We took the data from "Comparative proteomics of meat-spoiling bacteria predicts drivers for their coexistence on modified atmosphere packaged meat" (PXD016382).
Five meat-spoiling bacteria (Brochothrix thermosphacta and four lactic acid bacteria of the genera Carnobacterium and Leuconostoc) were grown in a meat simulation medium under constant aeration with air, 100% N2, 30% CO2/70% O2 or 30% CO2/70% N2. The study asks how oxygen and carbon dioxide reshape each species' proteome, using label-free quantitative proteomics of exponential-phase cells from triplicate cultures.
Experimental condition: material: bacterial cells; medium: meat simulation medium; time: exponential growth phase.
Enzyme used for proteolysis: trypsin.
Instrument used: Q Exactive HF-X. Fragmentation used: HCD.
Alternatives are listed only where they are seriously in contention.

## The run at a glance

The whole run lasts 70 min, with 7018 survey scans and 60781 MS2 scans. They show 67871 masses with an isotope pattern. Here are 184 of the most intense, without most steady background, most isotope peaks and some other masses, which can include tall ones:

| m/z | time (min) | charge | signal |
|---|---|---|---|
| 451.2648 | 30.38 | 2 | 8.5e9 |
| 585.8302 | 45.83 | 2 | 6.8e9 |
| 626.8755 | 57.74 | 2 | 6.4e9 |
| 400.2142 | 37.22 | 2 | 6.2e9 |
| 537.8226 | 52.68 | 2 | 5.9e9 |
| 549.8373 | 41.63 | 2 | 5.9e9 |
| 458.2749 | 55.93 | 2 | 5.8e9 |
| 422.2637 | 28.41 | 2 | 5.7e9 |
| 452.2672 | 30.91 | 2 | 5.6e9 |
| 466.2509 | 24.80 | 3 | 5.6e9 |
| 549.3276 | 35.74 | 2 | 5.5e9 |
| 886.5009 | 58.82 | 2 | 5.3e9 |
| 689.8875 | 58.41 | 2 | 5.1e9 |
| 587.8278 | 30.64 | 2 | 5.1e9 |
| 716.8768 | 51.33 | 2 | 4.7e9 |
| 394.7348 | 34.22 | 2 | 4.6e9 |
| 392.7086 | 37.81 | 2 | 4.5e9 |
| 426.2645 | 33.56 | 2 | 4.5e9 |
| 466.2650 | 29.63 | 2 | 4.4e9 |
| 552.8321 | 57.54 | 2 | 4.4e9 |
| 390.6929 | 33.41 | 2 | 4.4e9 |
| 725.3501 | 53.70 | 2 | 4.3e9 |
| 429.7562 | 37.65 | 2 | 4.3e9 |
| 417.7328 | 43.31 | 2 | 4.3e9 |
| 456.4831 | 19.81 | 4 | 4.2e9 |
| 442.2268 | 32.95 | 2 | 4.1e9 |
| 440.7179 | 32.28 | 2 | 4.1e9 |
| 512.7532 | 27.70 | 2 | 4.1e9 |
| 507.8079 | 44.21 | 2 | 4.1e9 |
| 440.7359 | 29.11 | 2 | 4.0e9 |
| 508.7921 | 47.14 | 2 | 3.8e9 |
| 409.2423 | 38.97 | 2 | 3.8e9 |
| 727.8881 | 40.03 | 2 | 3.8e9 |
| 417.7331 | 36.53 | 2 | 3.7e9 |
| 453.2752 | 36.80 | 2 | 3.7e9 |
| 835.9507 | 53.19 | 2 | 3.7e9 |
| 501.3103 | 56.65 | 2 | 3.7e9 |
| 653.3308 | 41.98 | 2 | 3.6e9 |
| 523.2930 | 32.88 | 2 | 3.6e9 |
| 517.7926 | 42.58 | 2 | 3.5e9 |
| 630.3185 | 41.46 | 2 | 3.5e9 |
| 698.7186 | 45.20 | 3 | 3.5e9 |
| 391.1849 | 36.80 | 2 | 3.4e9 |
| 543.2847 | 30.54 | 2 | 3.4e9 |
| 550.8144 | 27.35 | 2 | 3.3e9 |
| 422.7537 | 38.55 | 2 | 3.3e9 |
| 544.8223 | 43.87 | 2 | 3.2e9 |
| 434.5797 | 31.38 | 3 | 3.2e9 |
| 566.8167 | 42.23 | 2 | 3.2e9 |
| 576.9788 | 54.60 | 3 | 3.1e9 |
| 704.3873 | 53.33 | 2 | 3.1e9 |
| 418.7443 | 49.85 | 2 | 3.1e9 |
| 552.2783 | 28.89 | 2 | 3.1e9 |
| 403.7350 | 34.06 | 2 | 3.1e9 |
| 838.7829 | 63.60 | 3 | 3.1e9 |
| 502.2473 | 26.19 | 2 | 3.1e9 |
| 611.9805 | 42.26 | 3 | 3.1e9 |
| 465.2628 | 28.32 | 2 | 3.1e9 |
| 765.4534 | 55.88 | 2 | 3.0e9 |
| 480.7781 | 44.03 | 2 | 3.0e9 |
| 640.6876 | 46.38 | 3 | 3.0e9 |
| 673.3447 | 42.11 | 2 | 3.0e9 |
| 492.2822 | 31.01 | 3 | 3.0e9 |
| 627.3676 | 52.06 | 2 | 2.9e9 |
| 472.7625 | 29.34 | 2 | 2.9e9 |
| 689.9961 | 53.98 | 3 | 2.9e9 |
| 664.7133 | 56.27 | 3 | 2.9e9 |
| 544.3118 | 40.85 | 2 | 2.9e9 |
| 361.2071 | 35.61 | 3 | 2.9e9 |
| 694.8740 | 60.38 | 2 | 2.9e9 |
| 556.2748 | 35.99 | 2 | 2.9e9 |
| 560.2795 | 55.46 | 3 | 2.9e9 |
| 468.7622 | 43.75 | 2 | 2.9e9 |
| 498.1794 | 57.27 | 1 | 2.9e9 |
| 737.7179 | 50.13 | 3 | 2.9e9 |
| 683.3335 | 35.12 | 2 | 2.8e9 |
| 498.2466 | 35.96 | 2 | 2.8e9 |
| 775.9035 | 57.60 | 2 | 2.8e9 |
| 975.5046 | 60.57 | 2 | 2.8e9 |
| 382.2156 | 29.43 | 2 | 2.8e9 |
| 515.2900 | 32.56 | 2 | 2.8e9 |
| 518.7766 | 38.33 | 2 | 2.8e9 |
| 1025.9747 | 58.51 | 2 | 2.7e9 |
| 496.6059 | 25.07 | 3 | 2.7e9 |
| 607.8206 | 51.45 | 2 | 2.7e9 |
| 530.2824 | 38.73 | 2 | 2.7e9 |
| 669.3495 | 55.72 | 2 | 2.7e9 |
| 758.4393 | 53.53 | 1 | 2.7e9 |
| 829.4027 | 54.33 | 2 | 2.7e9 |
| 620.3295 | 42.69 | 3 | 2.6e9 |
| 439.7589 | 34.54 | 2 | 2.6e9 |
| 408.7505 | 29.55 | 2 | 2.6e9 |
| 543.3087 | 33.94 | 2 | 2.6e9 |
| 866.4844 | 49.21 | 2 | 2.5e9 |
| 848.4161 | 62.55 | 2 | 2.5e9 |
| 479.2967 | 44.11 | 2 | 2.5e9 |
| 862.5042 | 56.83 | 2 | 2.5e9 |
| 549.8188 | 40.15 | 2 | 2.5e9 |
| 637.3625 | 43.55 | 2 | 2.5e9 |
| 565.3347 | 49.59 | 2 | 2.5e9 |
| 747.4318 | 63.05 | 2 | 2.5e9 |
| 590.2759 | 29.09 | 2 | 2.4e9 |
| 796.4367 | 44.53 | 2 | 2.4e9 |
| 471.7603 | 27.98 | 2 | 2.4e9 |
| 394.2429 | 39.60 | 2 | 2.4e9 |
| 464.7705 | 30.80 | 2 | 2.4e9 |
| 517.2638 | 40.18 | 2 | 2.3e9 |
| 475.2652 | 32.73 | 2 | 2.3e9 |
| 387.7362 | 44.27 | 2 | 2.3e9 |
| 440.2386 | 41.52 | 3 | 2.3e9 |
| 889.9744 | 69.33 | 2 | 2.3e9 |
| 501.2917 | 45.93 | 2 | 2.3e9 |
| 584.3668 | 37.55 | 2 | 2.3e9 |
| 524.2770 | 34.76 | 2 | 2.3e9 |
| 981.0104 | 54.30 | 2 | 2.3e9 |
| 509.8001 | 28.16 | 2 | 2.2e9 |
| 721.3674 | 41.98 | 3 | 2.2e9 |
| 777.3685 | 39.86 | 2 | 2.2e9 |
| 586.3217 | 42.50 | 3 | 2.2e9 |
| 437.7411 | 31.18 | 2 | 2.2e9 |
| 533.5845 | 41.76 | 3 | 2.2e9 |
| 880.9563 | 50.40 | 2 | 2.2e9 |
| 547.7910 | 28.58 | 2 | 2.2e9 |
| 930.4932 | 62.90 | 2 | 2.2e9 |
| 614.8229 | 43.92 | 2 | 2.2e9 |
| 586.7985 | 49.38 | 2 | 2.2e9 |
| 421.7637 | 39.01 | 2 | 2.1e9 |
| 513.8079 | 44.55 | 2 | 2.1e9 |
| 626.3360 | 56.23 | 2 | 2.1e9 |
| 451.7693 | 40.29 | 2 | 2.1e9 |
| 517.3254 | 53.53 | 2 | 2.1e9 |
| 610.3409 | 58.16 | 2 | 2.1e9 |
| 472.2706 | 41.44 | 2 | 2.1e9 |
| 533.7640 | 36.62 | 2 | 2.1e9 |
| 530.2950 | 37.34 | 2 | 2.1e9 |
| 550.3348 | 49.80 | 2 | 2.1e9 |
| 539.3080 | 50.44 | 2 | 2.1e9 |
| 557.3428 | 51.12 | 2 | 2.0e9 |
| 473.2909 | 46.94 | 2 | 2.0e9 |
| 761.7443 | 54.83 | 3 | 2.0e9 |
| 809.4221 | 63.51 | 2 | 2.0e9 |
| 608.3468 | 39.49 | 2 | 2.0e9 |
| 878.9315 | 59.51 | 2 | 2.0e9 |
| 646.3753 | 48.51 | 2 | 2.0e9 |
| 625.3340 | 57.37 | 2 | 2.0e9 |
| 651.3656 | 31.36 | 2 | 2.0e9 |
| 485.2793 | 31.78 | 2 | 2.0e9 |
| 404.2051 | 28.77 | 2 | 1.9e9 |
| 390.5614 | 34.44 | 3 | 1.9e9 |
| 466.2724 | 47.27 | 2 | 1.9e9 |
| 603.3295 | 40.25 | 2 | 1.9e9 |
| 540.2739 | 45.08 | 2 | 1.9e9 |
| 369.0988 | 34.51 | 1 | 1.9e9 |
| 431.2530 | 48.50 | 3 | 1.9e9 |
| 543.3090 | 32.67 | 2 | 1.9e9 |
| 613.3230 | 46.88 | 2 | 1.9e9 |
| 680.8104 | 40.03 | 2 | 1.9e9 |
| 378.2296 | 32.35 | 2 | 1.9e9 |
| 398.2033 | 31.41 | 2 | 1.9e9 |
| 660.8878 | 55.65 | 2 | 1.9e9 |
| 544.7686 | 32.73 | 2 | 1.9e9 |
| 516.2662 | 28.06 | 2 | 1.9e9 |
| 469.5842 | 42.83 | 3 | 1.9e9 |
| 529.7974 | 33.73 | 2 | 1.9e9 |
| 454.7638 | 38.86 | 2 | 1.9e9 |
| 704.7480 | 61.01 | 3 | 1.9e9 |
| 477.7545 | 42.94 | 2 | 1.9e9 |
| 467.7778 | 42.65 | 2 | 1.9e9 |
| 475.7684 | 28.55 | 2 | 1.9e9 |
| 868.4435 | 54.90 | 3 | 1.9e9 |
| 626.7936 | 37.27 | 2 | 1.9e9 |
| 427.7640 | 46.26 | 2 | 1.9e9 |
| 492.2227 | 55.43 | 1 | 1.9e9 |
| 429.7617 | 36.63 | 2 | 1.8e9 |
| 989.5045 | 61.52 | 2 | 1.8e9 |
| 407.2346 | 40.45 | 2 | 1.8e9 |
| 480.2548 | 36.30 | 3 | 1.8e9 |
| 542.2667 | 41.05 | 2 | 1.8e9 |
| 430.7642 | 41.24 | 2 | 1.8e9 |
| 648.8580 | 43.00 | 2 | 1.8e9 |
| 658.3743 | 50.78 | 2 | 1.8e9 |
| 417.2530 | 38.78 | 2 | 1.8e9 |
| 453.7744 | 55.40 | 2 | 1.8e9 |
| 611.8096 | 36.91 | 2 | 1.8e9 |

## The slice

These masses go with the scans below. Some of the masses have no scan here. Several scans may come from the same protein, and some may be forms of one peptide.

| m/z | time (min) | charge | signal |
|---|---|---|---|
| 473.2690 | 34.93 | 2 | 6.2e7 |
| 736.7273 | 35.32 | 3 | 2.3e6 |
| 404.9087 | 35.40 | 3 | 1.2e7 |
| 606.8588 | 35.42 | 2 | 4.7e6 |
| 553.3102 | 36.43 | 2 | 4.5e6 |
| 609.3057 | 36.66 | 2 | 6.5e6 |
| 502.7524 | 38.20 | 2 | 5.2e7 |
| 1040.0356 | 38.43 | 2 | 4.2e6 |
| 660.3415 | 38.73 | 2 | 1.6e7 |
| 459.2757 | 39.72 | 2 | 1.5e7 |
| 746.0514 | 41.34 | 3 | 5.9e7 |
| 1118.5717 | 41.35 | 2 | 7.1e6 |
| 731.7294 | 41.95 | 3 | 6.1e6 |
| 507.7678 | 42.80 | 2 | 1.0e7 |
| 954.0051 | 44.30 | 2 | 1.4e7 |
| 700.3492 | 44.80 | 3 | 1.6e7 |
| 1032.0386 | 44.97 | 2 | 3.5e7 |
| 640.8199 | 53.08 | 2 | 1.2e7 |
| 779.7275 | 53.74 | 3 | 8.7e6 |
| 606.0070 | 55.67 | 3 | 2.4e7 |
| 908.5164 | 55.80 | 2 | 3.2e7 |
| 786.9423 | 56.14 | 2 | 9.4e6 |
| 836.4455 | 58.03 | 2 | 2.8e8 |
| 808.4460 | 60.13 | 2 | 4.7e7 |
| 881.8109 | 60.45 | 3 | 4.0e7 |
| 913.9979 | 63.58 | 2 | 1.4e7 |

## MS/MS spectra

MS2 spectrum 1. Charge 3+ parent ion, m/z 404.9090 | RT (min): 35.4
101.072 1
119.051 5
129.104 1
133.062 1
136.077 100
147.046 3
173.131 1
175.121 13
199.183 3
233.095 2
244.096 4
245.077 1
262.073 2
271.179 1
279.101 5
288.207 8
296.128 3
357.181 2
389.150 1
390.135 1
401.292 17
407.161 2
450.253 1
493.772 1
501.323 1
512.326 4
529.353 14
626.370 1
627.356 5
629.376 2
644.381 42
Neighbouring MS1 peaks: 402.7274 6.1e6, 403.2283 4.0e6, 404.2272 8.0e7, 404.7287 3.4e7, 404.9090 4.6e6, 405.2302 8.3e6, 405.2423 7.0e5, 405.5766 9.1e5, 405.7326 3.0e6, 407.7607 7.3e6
Possible identities:
- LIDELQTRPK (confidence 90%)
Fragment ions: 501.32 y4 | 629.38 y5 | 493.77 y8^2+ | 129.10 y1-H2O | 199.18 a2 | 101.07 imm(Q)

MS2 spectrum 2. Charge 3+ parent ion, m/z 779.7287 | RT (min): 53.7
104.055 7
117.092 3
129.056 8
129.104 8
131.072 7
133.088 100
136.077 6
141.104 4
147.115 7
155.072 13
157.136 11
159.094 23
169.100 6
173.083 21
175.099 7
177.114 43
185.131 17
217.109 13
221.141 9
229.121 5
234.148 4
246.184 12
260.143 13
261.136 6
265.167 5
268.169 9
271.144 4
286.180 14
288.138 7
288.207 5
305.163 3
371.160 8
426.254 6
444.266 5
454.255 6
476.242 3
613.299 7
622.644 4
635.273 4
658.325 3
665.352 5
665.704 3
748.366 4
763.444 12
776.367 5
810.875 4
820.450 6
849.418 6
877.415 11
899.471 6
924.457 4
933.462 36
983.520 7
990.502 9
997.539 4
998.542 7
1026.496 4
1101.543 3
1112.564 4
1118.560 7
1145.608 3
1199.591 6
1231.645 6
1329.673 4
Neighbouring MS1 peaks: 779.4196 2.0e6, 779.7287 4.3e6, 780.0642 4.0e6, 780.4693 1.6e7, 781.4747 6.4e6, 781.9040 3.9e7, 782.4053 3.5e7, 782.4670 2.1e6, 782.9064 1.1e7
Possible identities:
- IATWPASDTYLQLTYHDDVK (confidence 99%)
Fragment ions: 147.12 y1 | 246.18 y2 | 476.24 y4 | 613.30 y5 | 776.37 y6 | 877.42 y7 | 990.50 y8 | 1118.56 y9 | 1231.65 y10 | 849.42 y14^2+ | 933.46 y16^2+ | 1026.50 y17^2+ | 185.13 b2 | 286.18 b3 | 129.10 y1-H2O | 1101.54 y9-NH3 | 924.46 y16-H2O^2+ | 268.17 b3-H2O | 454.26 b4-H2O | 1329.67 b12-H2O | 157.14 a2 | 371.16 PASD internal | 635.27 PASDTY internal | 136.08 imm(Y) | 159.09 imm(W)

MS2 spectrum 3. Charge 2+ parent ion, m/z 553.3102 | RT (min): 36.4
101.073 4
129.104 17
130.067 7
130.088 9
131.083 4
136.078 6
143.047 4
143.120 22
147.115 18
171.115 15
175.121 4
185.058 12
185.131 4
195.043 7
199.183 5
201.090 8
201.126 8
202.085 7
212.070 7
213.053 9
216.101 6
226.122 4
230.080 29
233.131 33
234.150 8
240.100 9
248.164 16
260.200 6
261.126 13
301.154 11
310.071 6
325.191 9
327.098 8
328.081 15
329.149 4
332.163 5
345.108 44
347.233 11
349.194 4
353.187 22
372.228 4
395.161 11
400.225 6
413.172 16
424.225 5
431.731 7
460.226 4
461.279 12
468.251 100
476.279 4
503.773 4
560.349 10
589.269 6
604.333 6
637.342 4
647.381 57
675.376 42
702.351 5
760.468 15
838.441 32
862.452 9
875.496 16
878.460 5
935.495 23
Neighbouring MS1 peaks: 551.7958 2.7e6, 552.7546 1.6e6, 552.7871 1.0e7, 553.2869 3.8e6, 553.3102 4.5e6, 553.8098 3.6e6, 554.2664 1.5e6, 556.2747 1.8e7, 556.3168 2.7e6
Possible identities:
- VAPYAQELSK (confidence 90%)
Fragment ions: 147.12 y1 | 234.15 y2 | 347.23 y3 | 476.28 y4 | 604.33 y5 | 675.38 y6 | 838.44 y7 | 935.50 y8 | 468.25 y8^2+ | 503.77 y9^2+ | 171.12 b2 | 129.10 y1-H2O | 130.09 y1-NH3 | 143.12 a2 | 329.15 AQE internal | 332.16 APY internal | 460.23 PYAQ internal | 589.27 PYAQE internal | 702.35 PYAQEL internal | 101.07 imm(Q) | 136.08 imm(Y)
Looks chimeric with: DNDISVNVTK, 2+, precursor 552.79. Ions: 230.08 b2 | 248.16 y2 | 345.11 b3 | 461.28 y4 | 560.35 y5 | 647.38 y6 | 760.47 y7 | 875.50 y8

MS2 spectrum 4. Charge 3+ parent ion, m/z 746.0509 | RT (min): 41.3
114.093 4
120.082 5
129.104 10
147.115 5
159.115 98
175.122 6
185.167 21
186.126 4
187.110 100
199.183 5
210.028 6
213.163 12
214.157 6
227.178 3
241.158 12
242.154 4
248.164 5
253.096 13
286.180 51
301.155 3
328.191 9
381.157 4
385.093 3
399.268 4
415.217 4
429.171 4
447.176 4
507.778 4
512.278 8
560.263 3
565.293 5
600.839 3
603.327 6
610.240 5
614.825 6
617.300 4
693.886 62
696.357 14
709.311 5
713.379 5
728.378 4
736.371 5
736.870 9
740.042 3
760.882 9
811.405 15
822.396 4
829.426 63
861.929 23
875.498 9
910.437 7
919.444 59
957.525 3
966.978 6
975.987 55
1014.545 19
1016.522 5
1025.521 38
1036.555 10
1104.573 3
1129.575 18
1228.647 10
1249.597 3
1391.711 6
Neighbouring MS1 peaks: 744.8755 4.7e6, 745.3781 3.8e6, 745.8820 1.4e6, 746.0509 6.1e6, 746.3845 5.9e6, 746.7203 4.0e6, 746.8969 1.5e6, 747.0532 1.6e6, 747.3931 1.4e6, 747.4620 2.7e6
Possible identities:
- SVVLDTTEYVDGKPETQQAR (confidence 99%)
Fragment ions: 175.12 y1 | 603.33 y5 | 829.43 y7 | 415.22 y7^2+ | 957.53 y8 | 1014.55 y9 | 507.78 y9^2+ | 1129.58 y10 | 565.29 y10^2+ | 1228.65 y11 | 614.83 y11^2+ | 1391.71 y12 | 696.36 y12^2+ | 760.88 y13^2+ | 811.41 y14^2+ | 861.93 y15^2+ | 919.44 y16^2+ | 975.99 y17^2+ | 1025.52 y18^2+ | 187.11 b2 | 286.18 b3 | 399.27 b4 | 910.44 y16-H2O^2+ | 966.98 y17-H2O^2+ | 1016.52 y18-H2O^2+ | 159.12 a2 | 740.04 p-H2O^3+ | 185.17 VL-CO internal | 186.13 GK internal | 213.16 VL internal | 301.16 DGK internal | 328.19 VLD internal | 447.18 DTTE internal

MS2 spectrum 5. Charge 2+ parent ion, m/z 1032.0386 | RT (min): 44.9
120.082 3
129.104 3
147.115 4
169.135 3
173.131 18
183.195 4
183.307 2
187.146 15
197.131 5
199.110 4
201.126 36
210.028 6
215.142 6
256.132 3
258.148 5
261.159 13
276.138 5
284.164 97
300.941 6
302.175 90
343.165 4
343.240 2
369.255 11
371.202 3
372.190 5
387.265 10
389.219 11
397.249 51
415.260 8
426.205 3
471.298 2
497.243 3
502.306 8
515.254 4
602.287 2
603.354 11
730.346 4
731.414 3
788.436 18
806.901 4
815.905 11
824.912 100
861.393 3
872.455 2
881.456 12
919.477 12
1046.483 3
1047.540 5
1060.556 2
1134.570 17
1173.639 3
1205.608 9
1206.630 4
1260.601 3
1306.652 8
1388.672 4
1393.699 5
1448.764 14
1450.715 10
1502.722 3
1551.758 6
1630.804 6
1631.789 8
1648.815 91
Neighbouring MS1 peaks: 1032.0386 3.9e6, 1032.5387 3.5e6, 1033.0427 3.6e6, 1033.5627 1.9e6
Possible identities:
- TVTIPTGSTASQMGQTLQNK (confidence 99%)
Fragment ions: 147.12 y1 | 261.16 y2 | 389.22 y3 | 502.31 y4 | 603.35 y5 | 731.41 y6 | 788.44 y7 | 919.48 y8 | 1047.54 y9 | 1134.57 y10 | 1205.61 y11 | 1306.65 y12 | 1393.70 y13 | 1450.72 y14 | 1551.76 y15 | 1648.82 y16 | 824.91 y16^2+ | 881.46 y17^2+ | 201.13 b2 | 302.18 b3 | 415.26 b4 | 129.10 y1-H2O | 372.19 y3-NH3 | 1630.80 y16-H2O | 1631.79 y16-NH3 | 815.91 y16-H2O^2+ | 872.46 y17-H2O^2+ | 284.16 b3-H2O | 397.25 b4-H2O | 173.13 a2 | 387.27 a4 | 187.15 TI-CO internal | 197.13 TI-H2O internal | 199.11 PT internal | 215.14 TI internal | 256.13 PTG internal | 343.17 PTGS internal | 515.25 PTGSTA internal

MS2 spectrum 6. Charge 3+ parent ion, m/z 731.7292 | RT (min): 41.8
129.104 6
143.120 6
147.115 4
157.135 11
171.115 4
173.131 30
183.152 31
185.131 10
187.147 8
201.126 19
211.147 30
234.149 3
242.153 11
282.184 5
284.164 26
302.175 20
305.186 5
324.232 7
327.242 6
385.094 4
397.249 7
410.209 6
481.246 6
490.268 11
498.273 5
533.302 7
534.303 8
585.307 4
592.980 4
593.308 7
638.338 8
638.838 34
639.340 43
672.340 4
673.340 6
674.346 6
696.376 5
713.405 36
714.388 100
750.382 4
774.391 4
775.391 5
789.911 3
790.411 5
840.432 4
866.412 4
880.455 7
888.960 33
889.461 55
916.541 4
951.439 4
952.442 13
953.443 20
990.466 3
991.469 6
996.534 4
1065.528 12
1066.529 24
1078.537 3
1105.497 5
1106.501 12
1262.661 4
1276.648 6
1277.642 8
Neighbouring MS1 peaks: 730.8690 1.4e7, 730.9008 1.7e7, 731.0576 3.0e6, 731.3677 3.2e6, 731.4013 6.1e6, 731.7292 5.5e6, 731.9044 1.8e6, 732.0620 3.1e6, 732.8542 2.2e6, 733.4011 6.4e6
Possible identities:
- TVTIPTGSTASQMGQTLQNKK at M+2 (confidence 90%)
Fragment ions: 147.12 y1 | 916.54 y8 | 1262.66 y11 | 789.91 y15^2+ | 840.43 y16^2+ | 888.96 y17^2+ | 201.13 b2 | 302.18 b3 | 129.10 y1-H2O | 880.46 y17-NH3^2+ | 284.16 b3-H2O | 397.25 b4-H2O | 173.13 a2 | 790.41 y15^2+ M+1 | 889.46 y17^2+ M+1

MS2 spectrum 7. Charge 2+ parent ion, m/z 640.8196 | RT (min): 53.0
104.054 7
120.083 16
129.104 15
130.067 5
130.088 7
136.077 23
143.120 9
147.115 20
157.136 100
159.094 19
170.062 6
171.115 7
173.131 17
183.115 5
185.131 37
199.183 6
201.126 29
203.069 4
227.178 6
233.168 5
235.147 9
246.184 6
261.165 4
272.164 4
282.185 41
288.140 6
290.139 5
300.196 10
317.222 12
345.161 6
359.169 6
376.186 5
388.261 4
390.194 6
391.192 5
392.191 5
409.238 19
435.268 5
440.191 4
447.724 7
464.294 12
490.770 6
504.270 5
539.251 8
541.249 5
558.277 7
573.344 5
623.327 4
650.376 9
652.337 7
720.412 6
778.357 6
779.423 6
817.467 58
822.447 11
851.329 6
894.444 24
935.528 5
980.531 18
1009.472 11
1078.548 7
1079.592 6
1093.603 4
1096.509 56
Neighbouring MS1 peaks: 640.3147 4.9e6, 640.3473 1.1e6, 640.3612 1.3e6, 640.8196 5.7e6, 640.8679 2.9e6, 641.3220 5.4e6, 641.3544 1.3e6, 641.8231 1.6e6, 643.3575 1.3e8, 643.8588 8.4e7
Possible identities:
- ALSDDEWFAVK (confidence 99%)
Fragment ions: 147.12 y1 | 246.18 y2 | 317.22 y3 | 464.29 y4 | 650.38 y5 | 779.42 y6 | 894.44 y7 | 447.72 y7^2+ | 1009.47 y8 | 1096.51 y9 | 185.13 b2 | 272.16 b3 | 129.10 y1-H2O | 130.09 y1-NH3 | 300.20 y3-NH3 | 157.14 a2 | 143.12 AV-CO internal | 171.12 AV internal | 173.13 LS-CO internal | 183.12 LS-H2O internal | 201.13 LS internal | 203.07 SD internal | 504.27 WFAV internal | 120.08 imm(F) | 159.09 imm(W)

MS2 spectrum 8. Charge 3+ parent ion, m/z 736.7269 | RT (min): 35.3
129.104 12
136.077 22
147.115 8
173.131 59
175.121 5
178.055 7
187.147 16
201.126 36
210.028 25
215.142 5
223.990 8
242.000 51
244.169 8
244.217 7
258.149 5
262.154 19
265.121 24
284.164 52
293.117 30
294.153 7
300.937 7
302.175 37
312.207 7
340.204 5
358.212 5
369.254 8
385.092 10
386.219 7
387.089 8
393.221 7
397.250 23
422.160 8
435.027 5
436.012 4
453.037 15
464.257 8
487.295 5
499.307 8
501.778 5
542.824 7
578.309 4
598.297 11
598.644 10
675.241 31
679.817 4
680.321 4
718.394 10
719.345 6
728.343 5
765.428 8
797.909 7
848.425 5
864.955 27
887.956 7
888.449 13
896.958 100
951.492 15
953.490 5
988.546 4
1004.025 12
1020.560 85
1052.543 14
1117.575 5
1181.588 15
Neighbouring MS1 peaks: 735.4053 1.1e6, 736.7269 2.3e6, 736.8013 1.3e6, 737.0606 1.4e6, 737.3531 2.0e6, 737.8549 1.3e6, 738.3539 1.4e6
Possible identities:
- TVTIPTGSTASQM[+15.9949]GQTLQNKK at M+1 (confidence 90%)
Fragment ions: 147.12 y1 | 797.91 y15^2+ | 848.43 y16^2+ | 896.96 y17^2+ | 953.49 y18^2+ | 1004.03 y19^2+ | 201.13 b2 | 302.18 b3 | 129.10 y1-H2O | 499.31 y4-H2O | 864.96 y17-CH4SO^2+ | 887.96 y17-H2O^2+ | 888.45 y17-NH3^2+ | 284.16 b3-H2O | 397.25 b4-H2O | 173.13 a2

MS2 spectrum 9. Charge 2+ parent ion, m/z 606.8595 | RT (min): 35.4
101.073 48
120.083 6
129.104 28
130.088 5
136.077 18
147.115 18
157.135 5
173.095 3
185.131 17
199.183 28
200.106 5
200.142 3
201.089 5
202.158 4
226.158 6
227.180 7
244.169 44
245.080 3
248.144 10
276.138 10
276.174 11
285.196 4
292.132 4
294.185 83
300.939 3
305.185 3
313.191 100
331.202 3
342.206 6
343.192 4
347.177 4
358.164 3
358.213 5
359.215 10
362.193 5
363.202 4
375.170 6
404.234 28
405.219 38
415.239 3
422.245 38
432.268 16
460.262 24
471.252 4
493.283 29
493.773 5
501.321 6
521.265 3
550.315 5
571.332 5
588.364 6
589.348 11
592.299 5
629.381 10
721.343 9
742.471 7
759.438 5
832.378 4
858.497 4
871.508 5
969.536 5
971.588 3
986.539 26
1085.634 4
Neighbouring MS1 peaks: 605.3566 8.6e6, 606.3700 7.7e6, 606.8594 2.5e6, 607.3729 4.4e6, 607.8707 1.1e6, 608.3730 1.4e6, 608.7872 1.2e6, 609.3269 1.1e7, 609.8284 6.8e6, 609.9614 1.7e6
Same neutral mass as scan 1, at another charge and at about the same time. The peaks in common include that scan's y4, y5 and y8^2+.
Possible identities:
- LIDELQTRPK (confidence 99%)
Fragment ions: 147.12 y1 | 244.17 y2 | 501.32 y4 | 629.38 y5 | 742.47 y6 | 871.51 y7 | 986.54 y8 | 493.77 y8^2+ | 550.32 y9^2+ | 227.18 b2 | 342.21 b3 | 471.25 b4 | 129.10 y1-H2O | 130.09 y1-NH3 | 226.16 y2-H2O | 199.18 a2 | 358.16 IDE internal | 101.07 imm(Q)

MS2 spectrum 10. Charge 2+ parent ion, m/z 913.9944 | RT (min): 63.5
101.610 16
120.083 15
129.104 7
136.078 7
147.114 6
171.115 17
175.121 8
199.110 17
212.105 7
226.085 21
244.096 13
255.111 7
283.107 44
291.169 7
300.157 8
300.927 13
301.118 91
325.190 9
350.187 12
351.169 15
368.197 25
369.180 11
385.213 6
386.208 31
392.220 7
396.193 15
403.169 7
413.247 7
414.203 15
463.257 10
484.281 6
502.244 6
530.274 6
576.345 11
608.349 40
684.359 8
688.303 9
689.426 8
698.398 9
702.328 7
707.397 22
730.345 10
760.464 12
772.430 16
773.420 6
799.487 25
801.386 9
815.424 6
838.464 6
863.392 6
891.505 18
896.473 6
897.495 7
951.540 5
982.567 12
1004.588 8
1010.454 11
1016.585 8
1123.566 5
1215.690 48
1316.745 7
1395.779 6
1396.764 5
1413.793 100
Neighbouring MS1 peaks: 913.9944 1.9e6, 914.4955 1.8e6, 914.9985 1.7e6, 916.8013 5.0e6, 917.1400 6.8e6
Possible identities:
- ENGLPTPNIMALLATSGK (confidence 90%)
Fragment ions: 147.11 y1 | 291.17 y3 | 392.22 y4 | 463.26 y5 | 576.35 y6 | 689.43 y7 | 760.46 y8 | 891.51 y9 | 1004.59 y10 | 1215.69 y12 | 608.35 y12^2+ | 1316.75 y13 | 1413.79 y14 | 707.40 y14^2+ | 244.10 b2 | 301.12 b3 | 414.20 b4 | 129.10 y1-H2O | 1395.78 y14-H2O | 1396.76 y14-NH3 | 698.40 y14-H2O^2+ | 226.09 b2-H2O | 283.11 b3-H2O | 396.19 b4-H2O | 386.21 a4 | 171.12 GL internal | 199.11 PT internal | 212.11 PN internal | 325.19 PNI internal

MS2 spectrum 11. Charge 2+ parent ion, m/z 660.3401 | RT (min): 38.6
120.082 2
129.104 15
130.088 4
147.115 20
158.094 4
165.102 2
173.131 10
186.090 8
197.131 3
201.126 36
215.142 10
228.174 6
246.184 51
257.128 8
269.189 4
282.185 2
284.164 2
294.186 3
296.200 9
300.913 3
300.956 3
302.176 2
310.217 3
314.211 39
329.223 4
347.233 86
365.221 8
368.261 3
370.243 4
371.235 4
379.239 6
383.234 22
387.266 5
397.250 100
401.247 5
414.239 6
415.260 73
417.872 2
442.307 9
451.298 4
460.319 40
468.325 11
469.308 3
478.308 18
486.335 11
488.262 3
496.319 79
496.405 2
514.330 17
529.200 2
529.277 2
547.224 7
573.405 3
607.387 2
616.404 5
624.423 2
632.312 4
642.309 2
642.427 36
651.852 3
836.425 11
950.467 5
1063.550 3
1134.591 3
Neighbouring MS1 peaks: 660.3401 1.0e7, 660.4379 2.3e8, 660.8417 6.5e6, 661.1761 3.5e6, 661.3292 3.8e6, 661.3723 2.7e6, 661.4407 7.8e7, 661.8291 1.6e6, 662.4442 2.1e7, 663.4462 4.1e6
Possible identities:
- NAALNPQDTTFK (confidence 70%)
- none of these (confidence 30%)
Fragment ions: 147.12 y1 | 294.19 y2 | 836.43 y7 | 950.47 y8 | 1063.55 y9 | 1134.59 y10 | 186.09 b2 | 257.13 b3 | 129.10 y1-H2O | 130.09 y1-NH3 | 158.09 a2 | 120.08 imm(F)

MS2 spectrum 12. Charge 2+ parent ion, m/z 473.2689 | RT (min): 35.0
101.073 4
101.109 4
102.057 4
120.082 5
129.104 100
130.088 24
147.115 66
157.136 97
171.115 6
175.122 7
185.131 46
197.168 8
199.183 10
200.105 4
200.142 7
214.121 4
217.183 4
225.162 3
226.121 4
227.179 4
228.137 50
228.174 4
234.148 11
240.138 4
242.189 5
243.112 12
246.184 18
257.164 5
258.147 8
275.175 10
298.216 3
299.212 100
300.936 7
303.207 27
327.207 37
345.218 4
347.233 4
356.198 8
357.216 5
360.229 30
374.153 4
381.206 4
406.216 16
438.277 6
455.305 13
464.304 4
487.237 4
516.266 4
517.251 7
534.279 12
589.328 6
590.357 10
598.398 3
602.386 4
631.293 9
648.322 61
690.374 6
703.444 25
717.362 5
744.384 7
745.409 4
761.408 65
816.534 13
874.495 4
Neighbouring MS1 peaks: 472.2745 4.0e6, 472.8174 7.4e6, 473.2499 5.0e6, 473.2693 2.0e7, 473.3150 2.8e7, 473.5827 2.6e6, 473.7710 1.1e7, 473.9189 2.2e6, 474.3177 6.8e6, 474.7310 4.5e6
Possible identities:
- ALINQMQK (confidence 99%)
Fragment ions: 147.12 y1 | 275.18 y2 | 406.22 y3 | 534.28 y4 | 648.32 y5 | 761.41 y6 | 381.21 y6^2+ | 874.50 y7 | 185.13 b2 | 298.22 b3 | 129.10 y1-H2O | 130.09 y1-NH3 | 257.16 y2-H2O | 258.15 y2-NH3 | 516.27 y4-H2O | 517.25 y4-NH3 | 631.29 y5-NH3 | 744.38 y6-NH3 | 157.14 a2 | 199.18 LI-CO internal | 200.14 IN-CO internal | 227.18 LI internal | 228.14 IN internal | 243.11 NQ internal | 356.20 INQ internal | 374.15 NQM internal | 487.24 INQM internal | 101.07 imm(Q) | 101.11 imm(K)

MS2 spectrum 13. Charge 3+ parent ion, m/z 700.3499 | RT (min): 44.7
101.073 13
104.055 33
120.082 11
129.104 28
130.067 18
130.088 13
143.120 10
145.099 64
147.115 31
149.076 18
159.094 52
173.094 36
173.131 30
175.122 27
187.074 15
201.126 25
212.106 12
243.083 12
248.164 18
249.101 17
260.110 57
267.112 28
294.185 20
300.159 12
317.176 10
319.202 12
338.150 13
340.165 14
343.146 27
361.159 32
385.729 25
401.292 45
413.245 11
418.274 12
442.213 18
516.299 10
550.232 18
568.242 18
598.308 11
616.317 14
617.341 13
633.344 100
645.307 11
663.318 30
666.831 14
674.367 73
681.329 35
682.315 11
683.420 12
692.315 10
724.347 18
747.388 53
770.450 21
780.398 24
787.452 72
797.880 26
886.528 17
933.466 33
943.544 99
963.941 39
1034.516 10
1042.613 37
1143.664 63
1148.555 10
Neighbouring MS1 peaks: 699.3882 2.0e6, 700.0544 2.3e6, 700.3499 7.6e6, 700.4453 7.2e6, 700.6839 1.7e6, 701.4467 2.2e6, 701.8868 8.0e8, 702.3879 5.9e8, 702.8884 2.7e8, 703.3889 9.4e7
Possible identities:
- EHAETIVNGNTWNPNQFK (confidence 90%)
Fragment ions: 147.12 y1 | 294.19 y2 | 633.34 y5 | 317.18 y5^2+ | 747.39 y6 | 933.47 y7 | 1034.52 y8 | 1148.56 y9 | 267.11 b2 | 338.15 b3 | 568.24 b5 | 681.33 b6 | 780.40 b7 | 129.10 y1-H2O | 130.09 y1-NH3 | 616.32 y5-NH3 | 249.10 b2-H2O | 550.23 b5-H2O | 663.32 b6-H2O | 340.17 PNQ internal | 101.07 imm(Q) | 120.08 imm(F) | 159.09 imm(W)

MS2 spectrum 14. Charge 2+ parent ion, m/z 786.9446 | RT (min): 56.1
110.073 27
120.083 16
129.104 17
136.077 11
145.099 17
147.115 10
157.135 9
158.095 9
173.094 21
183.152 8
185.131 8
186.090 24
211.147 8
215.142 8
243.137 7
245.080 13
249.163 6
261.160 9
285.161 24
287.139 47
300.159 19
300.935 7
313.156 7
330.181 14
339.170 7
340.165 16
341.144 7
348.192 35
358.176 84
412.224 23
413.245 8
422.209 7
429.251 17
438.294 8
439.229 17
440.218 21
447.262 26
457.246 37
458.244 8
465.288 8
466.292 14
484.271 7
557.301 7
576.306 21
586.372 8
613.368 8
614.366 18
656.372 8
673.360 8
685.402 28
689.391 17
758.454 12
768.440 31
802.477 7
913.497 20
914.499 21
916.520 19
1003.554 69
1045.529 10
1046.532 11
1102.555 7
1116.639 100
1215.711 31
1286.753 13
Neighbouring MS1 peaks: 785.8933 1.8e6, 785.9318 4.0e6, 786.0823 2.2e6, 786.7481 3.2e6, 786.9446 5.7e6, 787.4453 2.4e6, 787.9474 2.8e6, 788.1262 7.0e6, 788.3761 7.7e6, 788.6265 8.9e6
Possible identities:
- TANAVISNLLEVSNK (confidence 99%)
Fragment ions: 147.12 y1 | 261.16 y2 | 348.19 y3 | 447.26 y4 | 576.31 y5 | 689.39 y6 | 802.48 y7 | 916.52 y8 | 1003.55 y9 | 1116.64 y10 | 1215.71 y11 | 1286.75 y12 | 173.09 b2 | 287.14 b3 | 358.18 b4 | 457.25 b5 | 129.10 y1-H2O | 330.18 y3-H2O | 429.25 y4-H2O | 340.17 b4-H2O | 440.22 b5-NH3 | 145.10 a2 | 158.10 AN-CO internal | 186.09 AN internal | 215.14 LE-CO internal | 243.14 LE internal | 285.16 NAV internal

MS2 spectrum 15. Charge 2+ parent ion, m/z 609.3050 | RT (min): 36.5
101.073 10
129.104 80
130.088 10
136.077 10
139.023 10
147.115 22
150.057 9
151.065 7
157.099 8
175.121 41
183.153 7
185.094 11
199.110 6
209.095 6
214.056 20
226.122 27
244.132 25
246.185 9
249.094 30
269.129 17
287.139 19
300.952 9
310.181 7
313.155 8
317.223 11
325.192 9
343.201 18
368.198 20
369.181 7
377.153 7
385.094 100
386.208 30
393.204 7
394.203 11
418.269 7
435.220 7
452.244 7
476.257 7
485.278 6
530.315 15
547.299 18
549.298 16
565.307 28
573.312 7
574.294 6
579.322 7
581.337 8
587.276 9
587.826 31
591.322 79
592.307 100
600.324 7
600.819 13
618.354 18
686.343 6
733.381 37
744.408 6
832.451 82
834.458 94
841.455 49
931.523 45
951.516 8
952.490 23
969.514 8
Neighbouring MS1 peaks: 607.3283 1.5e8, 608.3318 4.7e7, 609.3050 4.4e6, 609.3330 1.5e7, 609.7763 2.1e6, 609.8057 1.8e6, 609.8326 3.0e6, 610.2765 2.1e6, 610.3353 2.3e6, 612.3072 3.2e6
Possible identities:
- TM[+15.9949]QPYYGTLK (confidence 90%)
Fragment ions: 147.12 y1 | 418.27 y4 | 581.34 y5 | 744.41 y6 | 841.46 y7 | 969.51 y8 | 249.09 b2 | 377.15 b3 | 129.10 y1-H2O | 130.09 y1-NH3 | 952.49 y8-NH3 | 476.26 y8-H2O^2+ | 185.09 b2-CH4SO | 313.16 b3-CH4SO | 101.07 imm(Q) | 136.08 imm(Y)

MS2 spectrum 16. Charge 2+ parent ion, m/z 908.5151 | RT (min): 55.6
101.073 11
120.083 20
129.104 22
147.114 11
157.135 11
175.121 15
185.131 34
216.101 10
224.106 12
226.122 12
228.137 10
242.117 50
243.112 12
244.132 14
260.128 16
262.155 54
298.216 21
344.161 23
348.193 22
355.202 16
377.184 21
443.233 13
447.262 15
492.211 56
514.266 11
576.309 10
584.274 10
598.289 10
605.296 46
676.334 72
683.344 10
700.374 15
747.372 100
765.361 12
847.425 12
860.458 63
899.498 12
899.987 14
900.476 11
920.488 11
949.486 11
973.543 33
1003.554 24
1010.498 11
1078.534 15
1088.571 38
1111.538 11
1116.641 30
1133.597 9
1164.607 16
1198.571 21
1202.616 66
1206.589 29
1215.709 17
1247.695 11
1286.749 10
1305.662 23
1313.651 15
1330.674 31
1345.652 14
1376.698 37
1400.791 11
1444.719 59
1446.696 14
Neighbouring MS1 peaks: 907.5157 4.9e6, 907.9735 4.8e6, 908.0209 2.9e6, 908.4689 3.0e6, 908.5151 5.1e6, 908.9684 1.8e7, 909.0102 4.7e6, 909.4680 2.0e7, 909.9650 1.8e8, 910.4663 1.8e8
Relative to scan 14, the neutral mass is about 243.14 Da heavier. The peaks in common include scan 14's y1, y3, y4, y5, y9, y10, y11 and y12. Shifted by that mass: scan 14's b5 to 700.37 (b7 here).
Possible identities:
- DKTANAVISNLLEVSNK (confidence 90%)
Fragment ions: 147.11 y1 | 348.19 y3 | 447.26 y4 | 576.31 y5 | 1003.55 y9 | 1116.64 y10 | 1215.71 y11 | 1286.75 y12 | 1400.79 y13 | 244.13 b2 | 700.37 b7 | 129.10 y1-H2O | 226.12 b2-H2O | 584.27 b6-NH3 | 683.34 b7-NH3 | 899.50 p-H2O^2+ | 899.99 p-NH3^2+
Looks chimeric with: GTTLNQNDLLAAIDDSR, 2+, precursor 908.97. Ions: 175.12 y1 | 260.13 b3 | 262.16 y2 | 377.18 y3 | 492.21 y4 | 605.30 y5 | 676.33 y6 | 747.37 y7 | 860.46 y8 | 973.54 y9 | 1088.57 y10 | 1202.62 y11 | 1330.67 y12 | 1444.72 y13

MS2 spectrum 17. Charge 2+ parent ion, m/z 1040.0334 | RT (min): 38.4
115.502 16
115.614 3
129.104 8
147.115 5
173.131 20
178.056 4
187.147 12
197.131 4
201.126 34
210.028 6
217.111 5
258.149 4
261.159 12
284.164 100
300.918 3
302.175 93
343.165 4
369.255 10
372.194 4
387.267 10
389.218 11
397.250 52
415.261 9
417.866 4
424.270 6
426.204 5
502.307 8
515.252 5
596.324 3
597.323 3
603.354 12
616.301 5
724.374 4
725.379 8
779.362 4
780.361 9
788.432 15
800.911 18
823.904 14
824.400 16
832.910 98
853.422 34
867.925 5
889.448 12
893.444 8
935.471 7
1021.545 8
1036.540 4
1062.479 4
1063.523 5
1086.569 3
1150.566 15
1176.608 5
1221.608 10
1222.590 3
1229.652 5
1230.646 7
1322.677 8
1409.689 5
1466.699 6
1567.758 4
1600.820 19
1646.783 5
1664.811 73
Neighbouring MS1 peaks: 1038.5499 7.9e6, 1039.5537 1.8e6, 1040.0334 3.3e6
Compared with scan 5, the neutral mass is about 15.99 Da heavier. Recurring here: that scan's b3, b4, y1, y2, y3, y4, y5 and y7. Moved by the same mass: scan 5's y8 to 935.47, y9 to 1063.52, y10 to 1150.57, y11 to 1221.61, y13 to 1409.69.
Possible identities:
- TVTIPTGSTASQM[+15.9949]GQTLQNK (confidence 99%)
Fragment ions: 147.12 y1 | 261.16 y2 | 389.22 y3 | 502.31 y4 | 603.35 y5 | 788.43 y7 | 935.47 y8 | 1063.52 y9 | 1150.57 y10 | 1221.61 y11 | 1409.69 y13 | 1466.70 y14 | 1567.76 y15 | 1664.81 y16 | 832.91 y16^2+ | 889.45 y17^2+ | 201.13 b2 | 302.18 b3 | 415.26 b4 | 129.10 y1-H2O | 372.19 y3-NH3 | 1086.57 y10-CH4SO | 1600.82 y16-CH4SO | 1646.78 y16-H2O | 800.91 y16-CH4SO^2+ | 823.90 y16-H2O^2+ | 824.40 y16-NH3^2+ | 284.16 b3-H2O | 397.25 b4-H2O | 173.13 a2 | 387.27 a4 | 343.17 PTGS internal | 515.25 PTGSTA internal

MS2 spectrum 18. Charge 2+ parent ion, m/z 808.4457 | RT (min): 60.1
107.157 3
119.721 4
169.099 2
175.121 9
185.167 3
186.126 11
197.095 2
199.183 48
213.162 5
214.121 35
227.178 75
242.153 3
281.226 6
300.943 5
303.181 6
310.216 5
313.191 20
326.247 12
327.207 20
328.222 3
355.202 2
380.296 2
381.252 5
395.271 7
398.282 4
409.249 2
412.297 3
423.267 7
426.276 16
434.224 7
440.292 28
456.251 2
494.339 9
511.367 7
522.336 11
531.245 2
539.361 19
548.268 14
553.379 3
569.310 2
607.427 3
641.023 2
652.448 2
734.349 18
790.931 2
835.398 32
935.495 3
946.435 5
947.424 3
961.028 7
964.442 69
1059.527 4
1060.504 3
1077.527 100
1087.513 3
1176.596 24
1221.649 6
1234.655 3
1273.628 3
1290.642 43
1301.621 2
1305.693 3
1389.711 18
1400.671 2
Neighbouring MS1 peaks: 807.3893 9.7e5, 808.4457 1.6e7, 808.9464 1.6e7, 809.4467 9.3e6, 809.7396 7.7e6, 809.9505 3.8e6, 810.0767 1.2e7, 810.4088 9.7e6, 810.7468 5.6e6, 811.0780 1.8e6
Possible identities:
- LLVNVIETWNMQR (confidence 99%)
Fragment ions: 175.12 y1 | 303.18 y2 | 434.22 y3 | 548.27 y4 | 734.35 y5 | 835.40 y6 | 964.44 y7 | 1077.53 y8 | 1176.60 y9 | 1290.64 y10 | 1389.71 y11 | 227.18 b2 | 326.25 b3 | 440.29 b4 | 539.36 b5 | 652.45 b6 | 531.25 y4-NH3 | 946.44 y7-H2O | 947.42 y7-NH3 | 1060.50 y8-NH3 | 423.27 b4-NH3 | 522.34 b5-NH3 | 199.18 a2 | 412.30 a4 | 511.37 a5 | 185.17 LV-CO internal | 186.13 VN-CO internal | 213.16 LV internal | 214.12 VN internal | 313.19 VNV internal | 327.21 LVN internal | 426.28 LVNV internal | 456.25 NVIE internal

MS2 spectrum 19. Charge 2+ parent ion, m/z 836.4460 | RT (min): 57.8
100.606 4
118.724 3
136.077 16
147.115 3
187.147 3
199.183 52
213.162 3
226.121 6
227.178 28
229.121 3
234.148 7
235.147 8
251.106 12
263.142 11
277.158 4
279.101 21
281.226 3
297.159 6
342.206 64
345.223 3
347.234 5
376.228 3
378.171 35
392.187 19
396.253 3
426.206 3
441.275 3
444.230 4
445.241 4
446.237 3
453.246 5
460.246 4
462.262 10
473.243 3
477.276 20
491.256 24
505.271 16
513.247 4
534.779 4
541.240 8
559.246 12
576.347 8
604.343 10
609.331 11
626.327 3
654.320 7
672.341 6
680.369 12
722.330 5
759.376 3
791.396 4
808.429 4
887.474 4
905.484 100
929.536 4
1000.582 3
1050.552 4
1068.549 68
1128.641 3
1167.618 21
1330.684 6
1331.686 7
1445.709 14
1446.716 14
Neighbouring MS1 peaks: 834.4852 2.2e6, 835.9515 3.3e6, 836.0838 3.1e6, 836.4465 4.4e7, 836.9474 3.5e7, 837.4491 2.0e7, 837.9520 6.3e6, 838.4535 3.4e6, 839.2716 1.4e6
Possible identities:
- LLDYVYPQAFDLSK (confidence 99%)
Fragment ions: 147.12 y1 | 234.15 y2 | 347.23 y3 | 462.26 y4 | 609.33 y5 | 680.37 y6 | 808.43 y7 | 905.48 y8 | 453.25 y8^2+ | 1068.55 y9 | 534.78 y9^2+ | 1167.62 y10 | 1330.68 y11 | 1445.71 y12 | 227.18 b2 | 342.21 b3 | 505.27 b4 | 604.34 b5 | 791.40 y7-NH3 | 887.47 y8-H2O | 199.18 a2 | 477.28 a4 | 576.35 a5 | 226.12 PQ internal | 229.12 LD internal | 235.15 YV-CO internal | 251.11 DY-CO internal | 263.14 YV internal | 279.10 DY internal | 297.16 PQA internal | 378.17 DYV internal | 392.19 LDY internal | 426.21 YVY internal | 444.23 PQAF internal | 491.26 LDYV internal | 541.24 DYVY internal | 672.34 PQAFDL internal | 136.08 imm(Y) | 1331.69 y11 M+1 | 1446.72 y12 M+1

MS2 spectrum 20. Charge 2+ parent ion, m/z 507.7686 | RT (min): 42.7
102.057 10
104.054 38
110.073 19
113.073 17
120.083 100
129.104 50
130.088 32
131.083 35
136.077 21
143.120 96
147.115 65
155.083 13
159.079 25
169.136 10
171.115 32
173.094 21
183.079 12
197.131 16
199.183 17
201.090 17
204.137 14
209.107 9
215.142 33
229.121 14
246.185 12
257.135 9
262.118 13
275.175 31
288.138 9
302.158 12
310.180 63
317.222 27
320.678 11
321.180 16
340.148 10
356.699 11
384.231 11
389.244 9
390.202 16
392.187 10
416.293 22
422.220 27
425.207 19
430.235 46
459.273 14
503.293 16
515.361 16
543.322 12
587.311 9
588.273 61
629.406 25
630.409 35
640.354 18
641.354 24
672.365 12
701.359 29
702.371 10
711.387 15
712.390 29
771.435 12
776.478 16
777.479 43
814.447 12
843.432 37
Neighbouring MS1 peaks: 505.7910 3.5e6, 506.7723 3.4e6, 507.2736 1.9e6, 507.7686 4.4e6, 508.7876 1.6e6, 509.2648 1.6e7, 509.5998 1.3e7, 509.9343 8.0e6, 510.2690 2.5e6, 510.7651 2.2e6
Possible identities:
- EALIYDYK (confidence 99%)
Fragment ions: 147.12 y1 | 310.18 y2 | 425.21 y3 | 588.27 y4 | 701.36 y5 | 814.45 y6 | 201.09 b2 | 129.10 y1-H2O | 130.09 y1-NH3 | 183.08 b2-H2O | 102.06 a1 | 173.09 a2 | 392.19 IYD internal | 136.08 imm(Y)

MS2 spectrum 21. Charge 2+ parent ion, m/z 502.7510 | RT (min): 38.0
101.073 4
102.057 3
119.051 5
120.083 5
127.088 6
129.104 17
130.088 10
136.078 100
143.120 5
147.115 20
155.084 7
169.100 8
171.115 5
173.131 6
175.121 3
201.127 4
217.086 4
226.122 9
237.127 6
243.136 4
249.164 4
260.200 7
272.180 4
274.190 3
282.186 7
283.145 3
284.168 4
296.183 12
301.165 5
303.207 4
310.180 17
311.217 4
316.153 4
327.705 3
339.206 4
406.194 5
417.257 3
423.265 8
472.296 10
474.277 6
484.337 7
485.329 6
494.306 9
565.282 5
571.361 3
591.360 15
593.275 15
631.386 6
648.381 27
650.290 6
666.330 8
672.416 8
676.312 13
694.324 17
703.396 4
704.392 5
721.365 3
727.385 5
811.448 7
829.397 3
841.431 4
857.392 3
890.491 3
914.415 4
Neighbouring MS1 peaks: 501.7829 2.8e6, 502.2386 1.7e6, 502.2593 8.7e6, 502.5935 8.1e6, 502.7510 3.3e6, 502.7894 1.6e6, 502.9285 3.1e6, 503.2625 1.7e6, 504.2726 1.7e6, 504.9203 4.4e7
Possible identities:
- YNNFYGVK (confidence 95%)
Fragment ions: 147.12 y1 | 303.21 y3 | 727.39 y6 | 841.43 y7 | 130.09 y1-NH3 | 120.08 imm(F) | 136.08 imm(Y)

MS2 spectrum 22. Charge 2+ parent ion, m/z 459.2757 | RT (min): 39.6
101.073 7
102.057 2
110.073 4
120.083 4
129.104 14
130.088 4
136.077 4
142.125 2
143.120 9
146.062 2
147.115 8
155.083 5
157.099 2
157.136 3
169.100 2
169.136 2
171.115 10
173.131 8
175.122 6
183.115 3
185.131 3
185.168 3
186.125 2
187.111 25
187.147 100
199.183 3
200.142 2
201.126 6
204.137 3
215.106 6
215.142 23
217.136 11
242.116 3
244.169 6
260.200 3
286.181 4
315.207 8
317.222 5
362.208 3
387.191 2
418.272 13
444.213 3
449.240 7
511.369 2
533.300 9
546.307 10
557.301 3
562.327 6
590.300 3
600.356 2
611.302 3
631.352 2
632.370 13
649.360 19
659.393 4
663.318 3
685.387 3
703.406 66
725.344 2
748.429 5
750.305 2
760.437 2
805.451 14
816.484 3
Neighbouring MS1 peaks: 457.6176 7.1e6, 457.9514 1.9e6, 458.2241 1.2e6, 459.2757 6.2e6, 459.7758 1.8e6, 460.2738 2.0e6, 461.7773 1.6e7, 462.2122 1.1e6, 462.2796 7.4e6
Possible identities:
- TLAVDTGLK (confidence 99%)
Fragment ions: 147.12 y1 | 260.20 y2 | 317.22 y3 | 418.27 y4 | 533.30 y5 | 632.37 y6 | 703.41 y7 | 215.14 b2 | 286.18 b3 | 129.10 y1-H2O | 130.09 y1-NH3 | 201.13 y4-NH3^2+ | 187.15 a2 | 157.14 LA-CO internal | 185.13 LA internal | 187.11 VD-CO internal | 215.11 VD internal | 387.19 AVDT internal
Looks chimeric with: LGVSLSGTGK, 2+, precursor 459.77. Ions: 171.12 b2 | 204.14 y2 | 362.21 y4 | 449.24 y5 | 562.33 y6 | 649.36 y7 | 748.43 y8 | 805.45 y9

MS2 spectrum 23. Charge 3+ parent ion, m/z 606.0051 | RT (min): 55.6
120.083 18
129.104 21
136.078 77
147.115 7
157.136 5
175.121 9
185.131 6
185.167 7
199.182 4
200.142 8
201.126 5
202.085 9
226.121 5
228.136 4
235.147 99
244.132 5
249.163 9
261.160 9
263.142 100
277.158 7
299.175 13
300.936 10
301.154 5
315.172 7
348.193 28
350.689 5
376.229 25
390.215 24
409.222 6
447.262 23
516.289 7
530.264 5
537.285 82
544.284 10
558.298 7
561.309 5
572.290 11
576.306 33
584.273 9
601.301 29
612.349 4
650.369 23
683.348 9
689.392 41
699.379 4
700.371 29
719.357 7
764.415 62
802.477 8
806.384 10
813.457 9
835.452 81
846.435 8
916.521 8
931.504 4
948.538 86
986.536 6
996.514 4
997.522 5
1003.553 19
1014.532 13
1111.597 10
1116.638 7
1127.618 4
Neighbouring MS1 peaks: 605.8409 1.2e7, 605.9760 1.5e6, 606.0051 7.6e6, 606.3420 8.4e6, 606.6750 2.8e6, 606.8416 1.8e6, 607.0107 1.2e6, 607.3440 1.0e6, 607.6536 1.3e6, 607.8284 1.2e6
Same neutral mass as scan 16, in a different charge state and at about the same time. Recurring here: scan 16's b2, b7, y1, y3, y4, y5, y9 and y10.
Possible identities:
- DKTANAVISNLLEVSNK (confidence 99%)
Fragment ions: 147.12 y1 | 261.16 y2 | 348.19 y3 | 447.26 y4 | 576.31 y5 | 689.39 y6 | 802.48 y7 | 916.52 y8 | 1003.55 y9 | 1116.64 y10 | 244.13 b2 | 530.26 b5 | 601.30 b6 | 301.15 b6^2+ | 700.37 b7 | 350.69 b7^2+ | 813.46 b8 | 1014.53 b10 | 1127.62 b11 | 835.45 b16^2+ | 129.10 y1-H2O | 558.30 y5-H2O | 986.54 y9-NH3 | 226.12 b2-H2O | 584.27 b6-NH3 | 683.35 b7-NH3 | 996.51 b10-H2O | 612.35 b12-NH3^2+ | 315.17 ISN internal | 997.52 b10-H2O M+1
Looks chimeric with: VYLANIFGSAR, 2+, precursor 605.84. Ions: 175.12 y1 | 263.14 b2 | 376.23 b3 | 390.22 y4 | 537.29 y5 | 561.31 b5 | 650.37 y6 | 764.42 y7 | 948.54 y9 | 1111.60 y10

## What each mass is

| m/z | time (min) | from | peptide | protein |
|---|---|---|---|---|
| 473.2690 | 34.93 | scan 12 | ALINQMQK | Endolytic transglycosylase MltG (A0AB35FY68) |
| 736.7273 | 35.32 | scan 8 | TVTIPTGSTASQM[+15.9949]GQTLQNKK at M+1 | Endolytic transglycosylase MltG (A0AB35FY68) |
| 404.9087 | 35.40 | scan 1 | LIDELQTRPK | truB |
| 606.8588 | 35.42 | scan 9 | LIDELQTRPK | truB |
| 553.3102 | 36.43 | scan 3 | VAPYAQELSK | Endolytic transglycosylase MltG (A0AB35FY68) |
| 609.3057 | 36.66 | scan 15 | TM[+15.9949]QPYYGTLK | Endolytic transglycosylase MltG (A0AB35FY68) |
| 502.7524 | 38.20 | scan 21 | YNNFYGVK | Endolytic transglycosylase MltG (A0AB35FY68) |
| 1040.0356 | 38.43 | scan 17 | TVTIPTGSTASQM[+15.9949]GQTLQNK | Endolytic transglycosylase MltG (A0AB35FY68) |
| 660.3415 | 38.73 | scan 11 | NAALNPQDTTFK (uncertain) | Endolytic transglycosylase MltG (A0AB35FY68), if the peptide is right |
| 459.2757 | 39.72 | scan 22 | TLAVDTGLK | truB |
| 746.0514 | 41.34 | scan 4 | SVVLDTTEYVDGKPETQQAR | Endolytic transglycosylase MltG (A0AB35FY68) |
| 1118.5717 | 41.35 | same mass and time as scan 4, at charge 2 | SVVLDTTEYVDGKPETQQAR | Endolytic transglycosylase MltG (A0AB35FY68) |
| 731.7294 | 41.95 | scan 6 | TVTIPTGSTASQMGQTLQNKK at M+2 | Endolytic transglycosylase MltG (A0AB35FY68) |
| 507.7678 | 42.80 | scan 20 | EALIYDYK | truB |
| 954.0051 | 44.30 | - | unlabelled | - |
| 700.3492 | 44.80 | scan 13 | EHAETIVNGNTWNPNQFK | Endolytic transglycosylase MltG (A0AB35FY68) |
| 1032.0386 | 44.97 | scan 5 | TVTIPTGSTASQMGQTLQNK | Endolytic transglycosylase MltG (A0AB35FY68) |
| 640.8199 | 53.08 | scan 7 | ALSDDEWFAVK | truB |
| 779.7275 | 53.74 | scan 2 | IATWPASDTYLQLTYHDDVK | truB |
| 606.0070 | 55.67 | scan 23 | DKTANAVISNLLEVSNK | Endolytic transglycosylase MltG (A0AB35FY68) |
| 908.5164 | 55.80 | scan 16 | DKTANAVISNLLEVSNK | Endolytic transglycosylase MltG (A0AB35FY68) |
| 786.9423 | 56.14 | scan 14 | TANAVISNLLEVSNK | Endolytic transglycosylase MltG (A0AB35FY68) |
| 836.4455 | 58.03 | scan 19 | LLDYVYPQAFDLSK | Endolytic transglycosylase MltG (A0AB35FY68) |
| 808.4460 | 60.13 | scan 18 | LLVNVIETWNMQR | Endolytic transglycosylase MltG (A0AB35FY68) |
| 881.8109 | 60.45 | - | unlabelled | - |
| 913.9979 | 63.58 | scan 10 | ENGLPTPNIMALLATSGK | Endolytic transglycosylase MltG (A0AB35FY68) |

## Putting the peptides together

- Scans 1, 2, 7, 9, 20 and 22: 5 peptides of tRNA pseudouridine synthase B (truB, A0AB35FXL1). These scans cover residues 61-70, 150-157, 185-193, 247-257 and 262-281 of its 302 residues.
- Scans 3, 4, 5, 6, 8, 10, 12, 13, 14, 15, 16, 17, 18, 19, 21 and 23: 13 peptides of Endolytic transglycosylase MltG (KII88_02315, A0AB35FY68). These scans cover residues 77-97, 187-194, 213-271, 284-293, 321-328, 337-356, 369-386 and 415-427 of its 430 residues. Scan 11 may belong here too.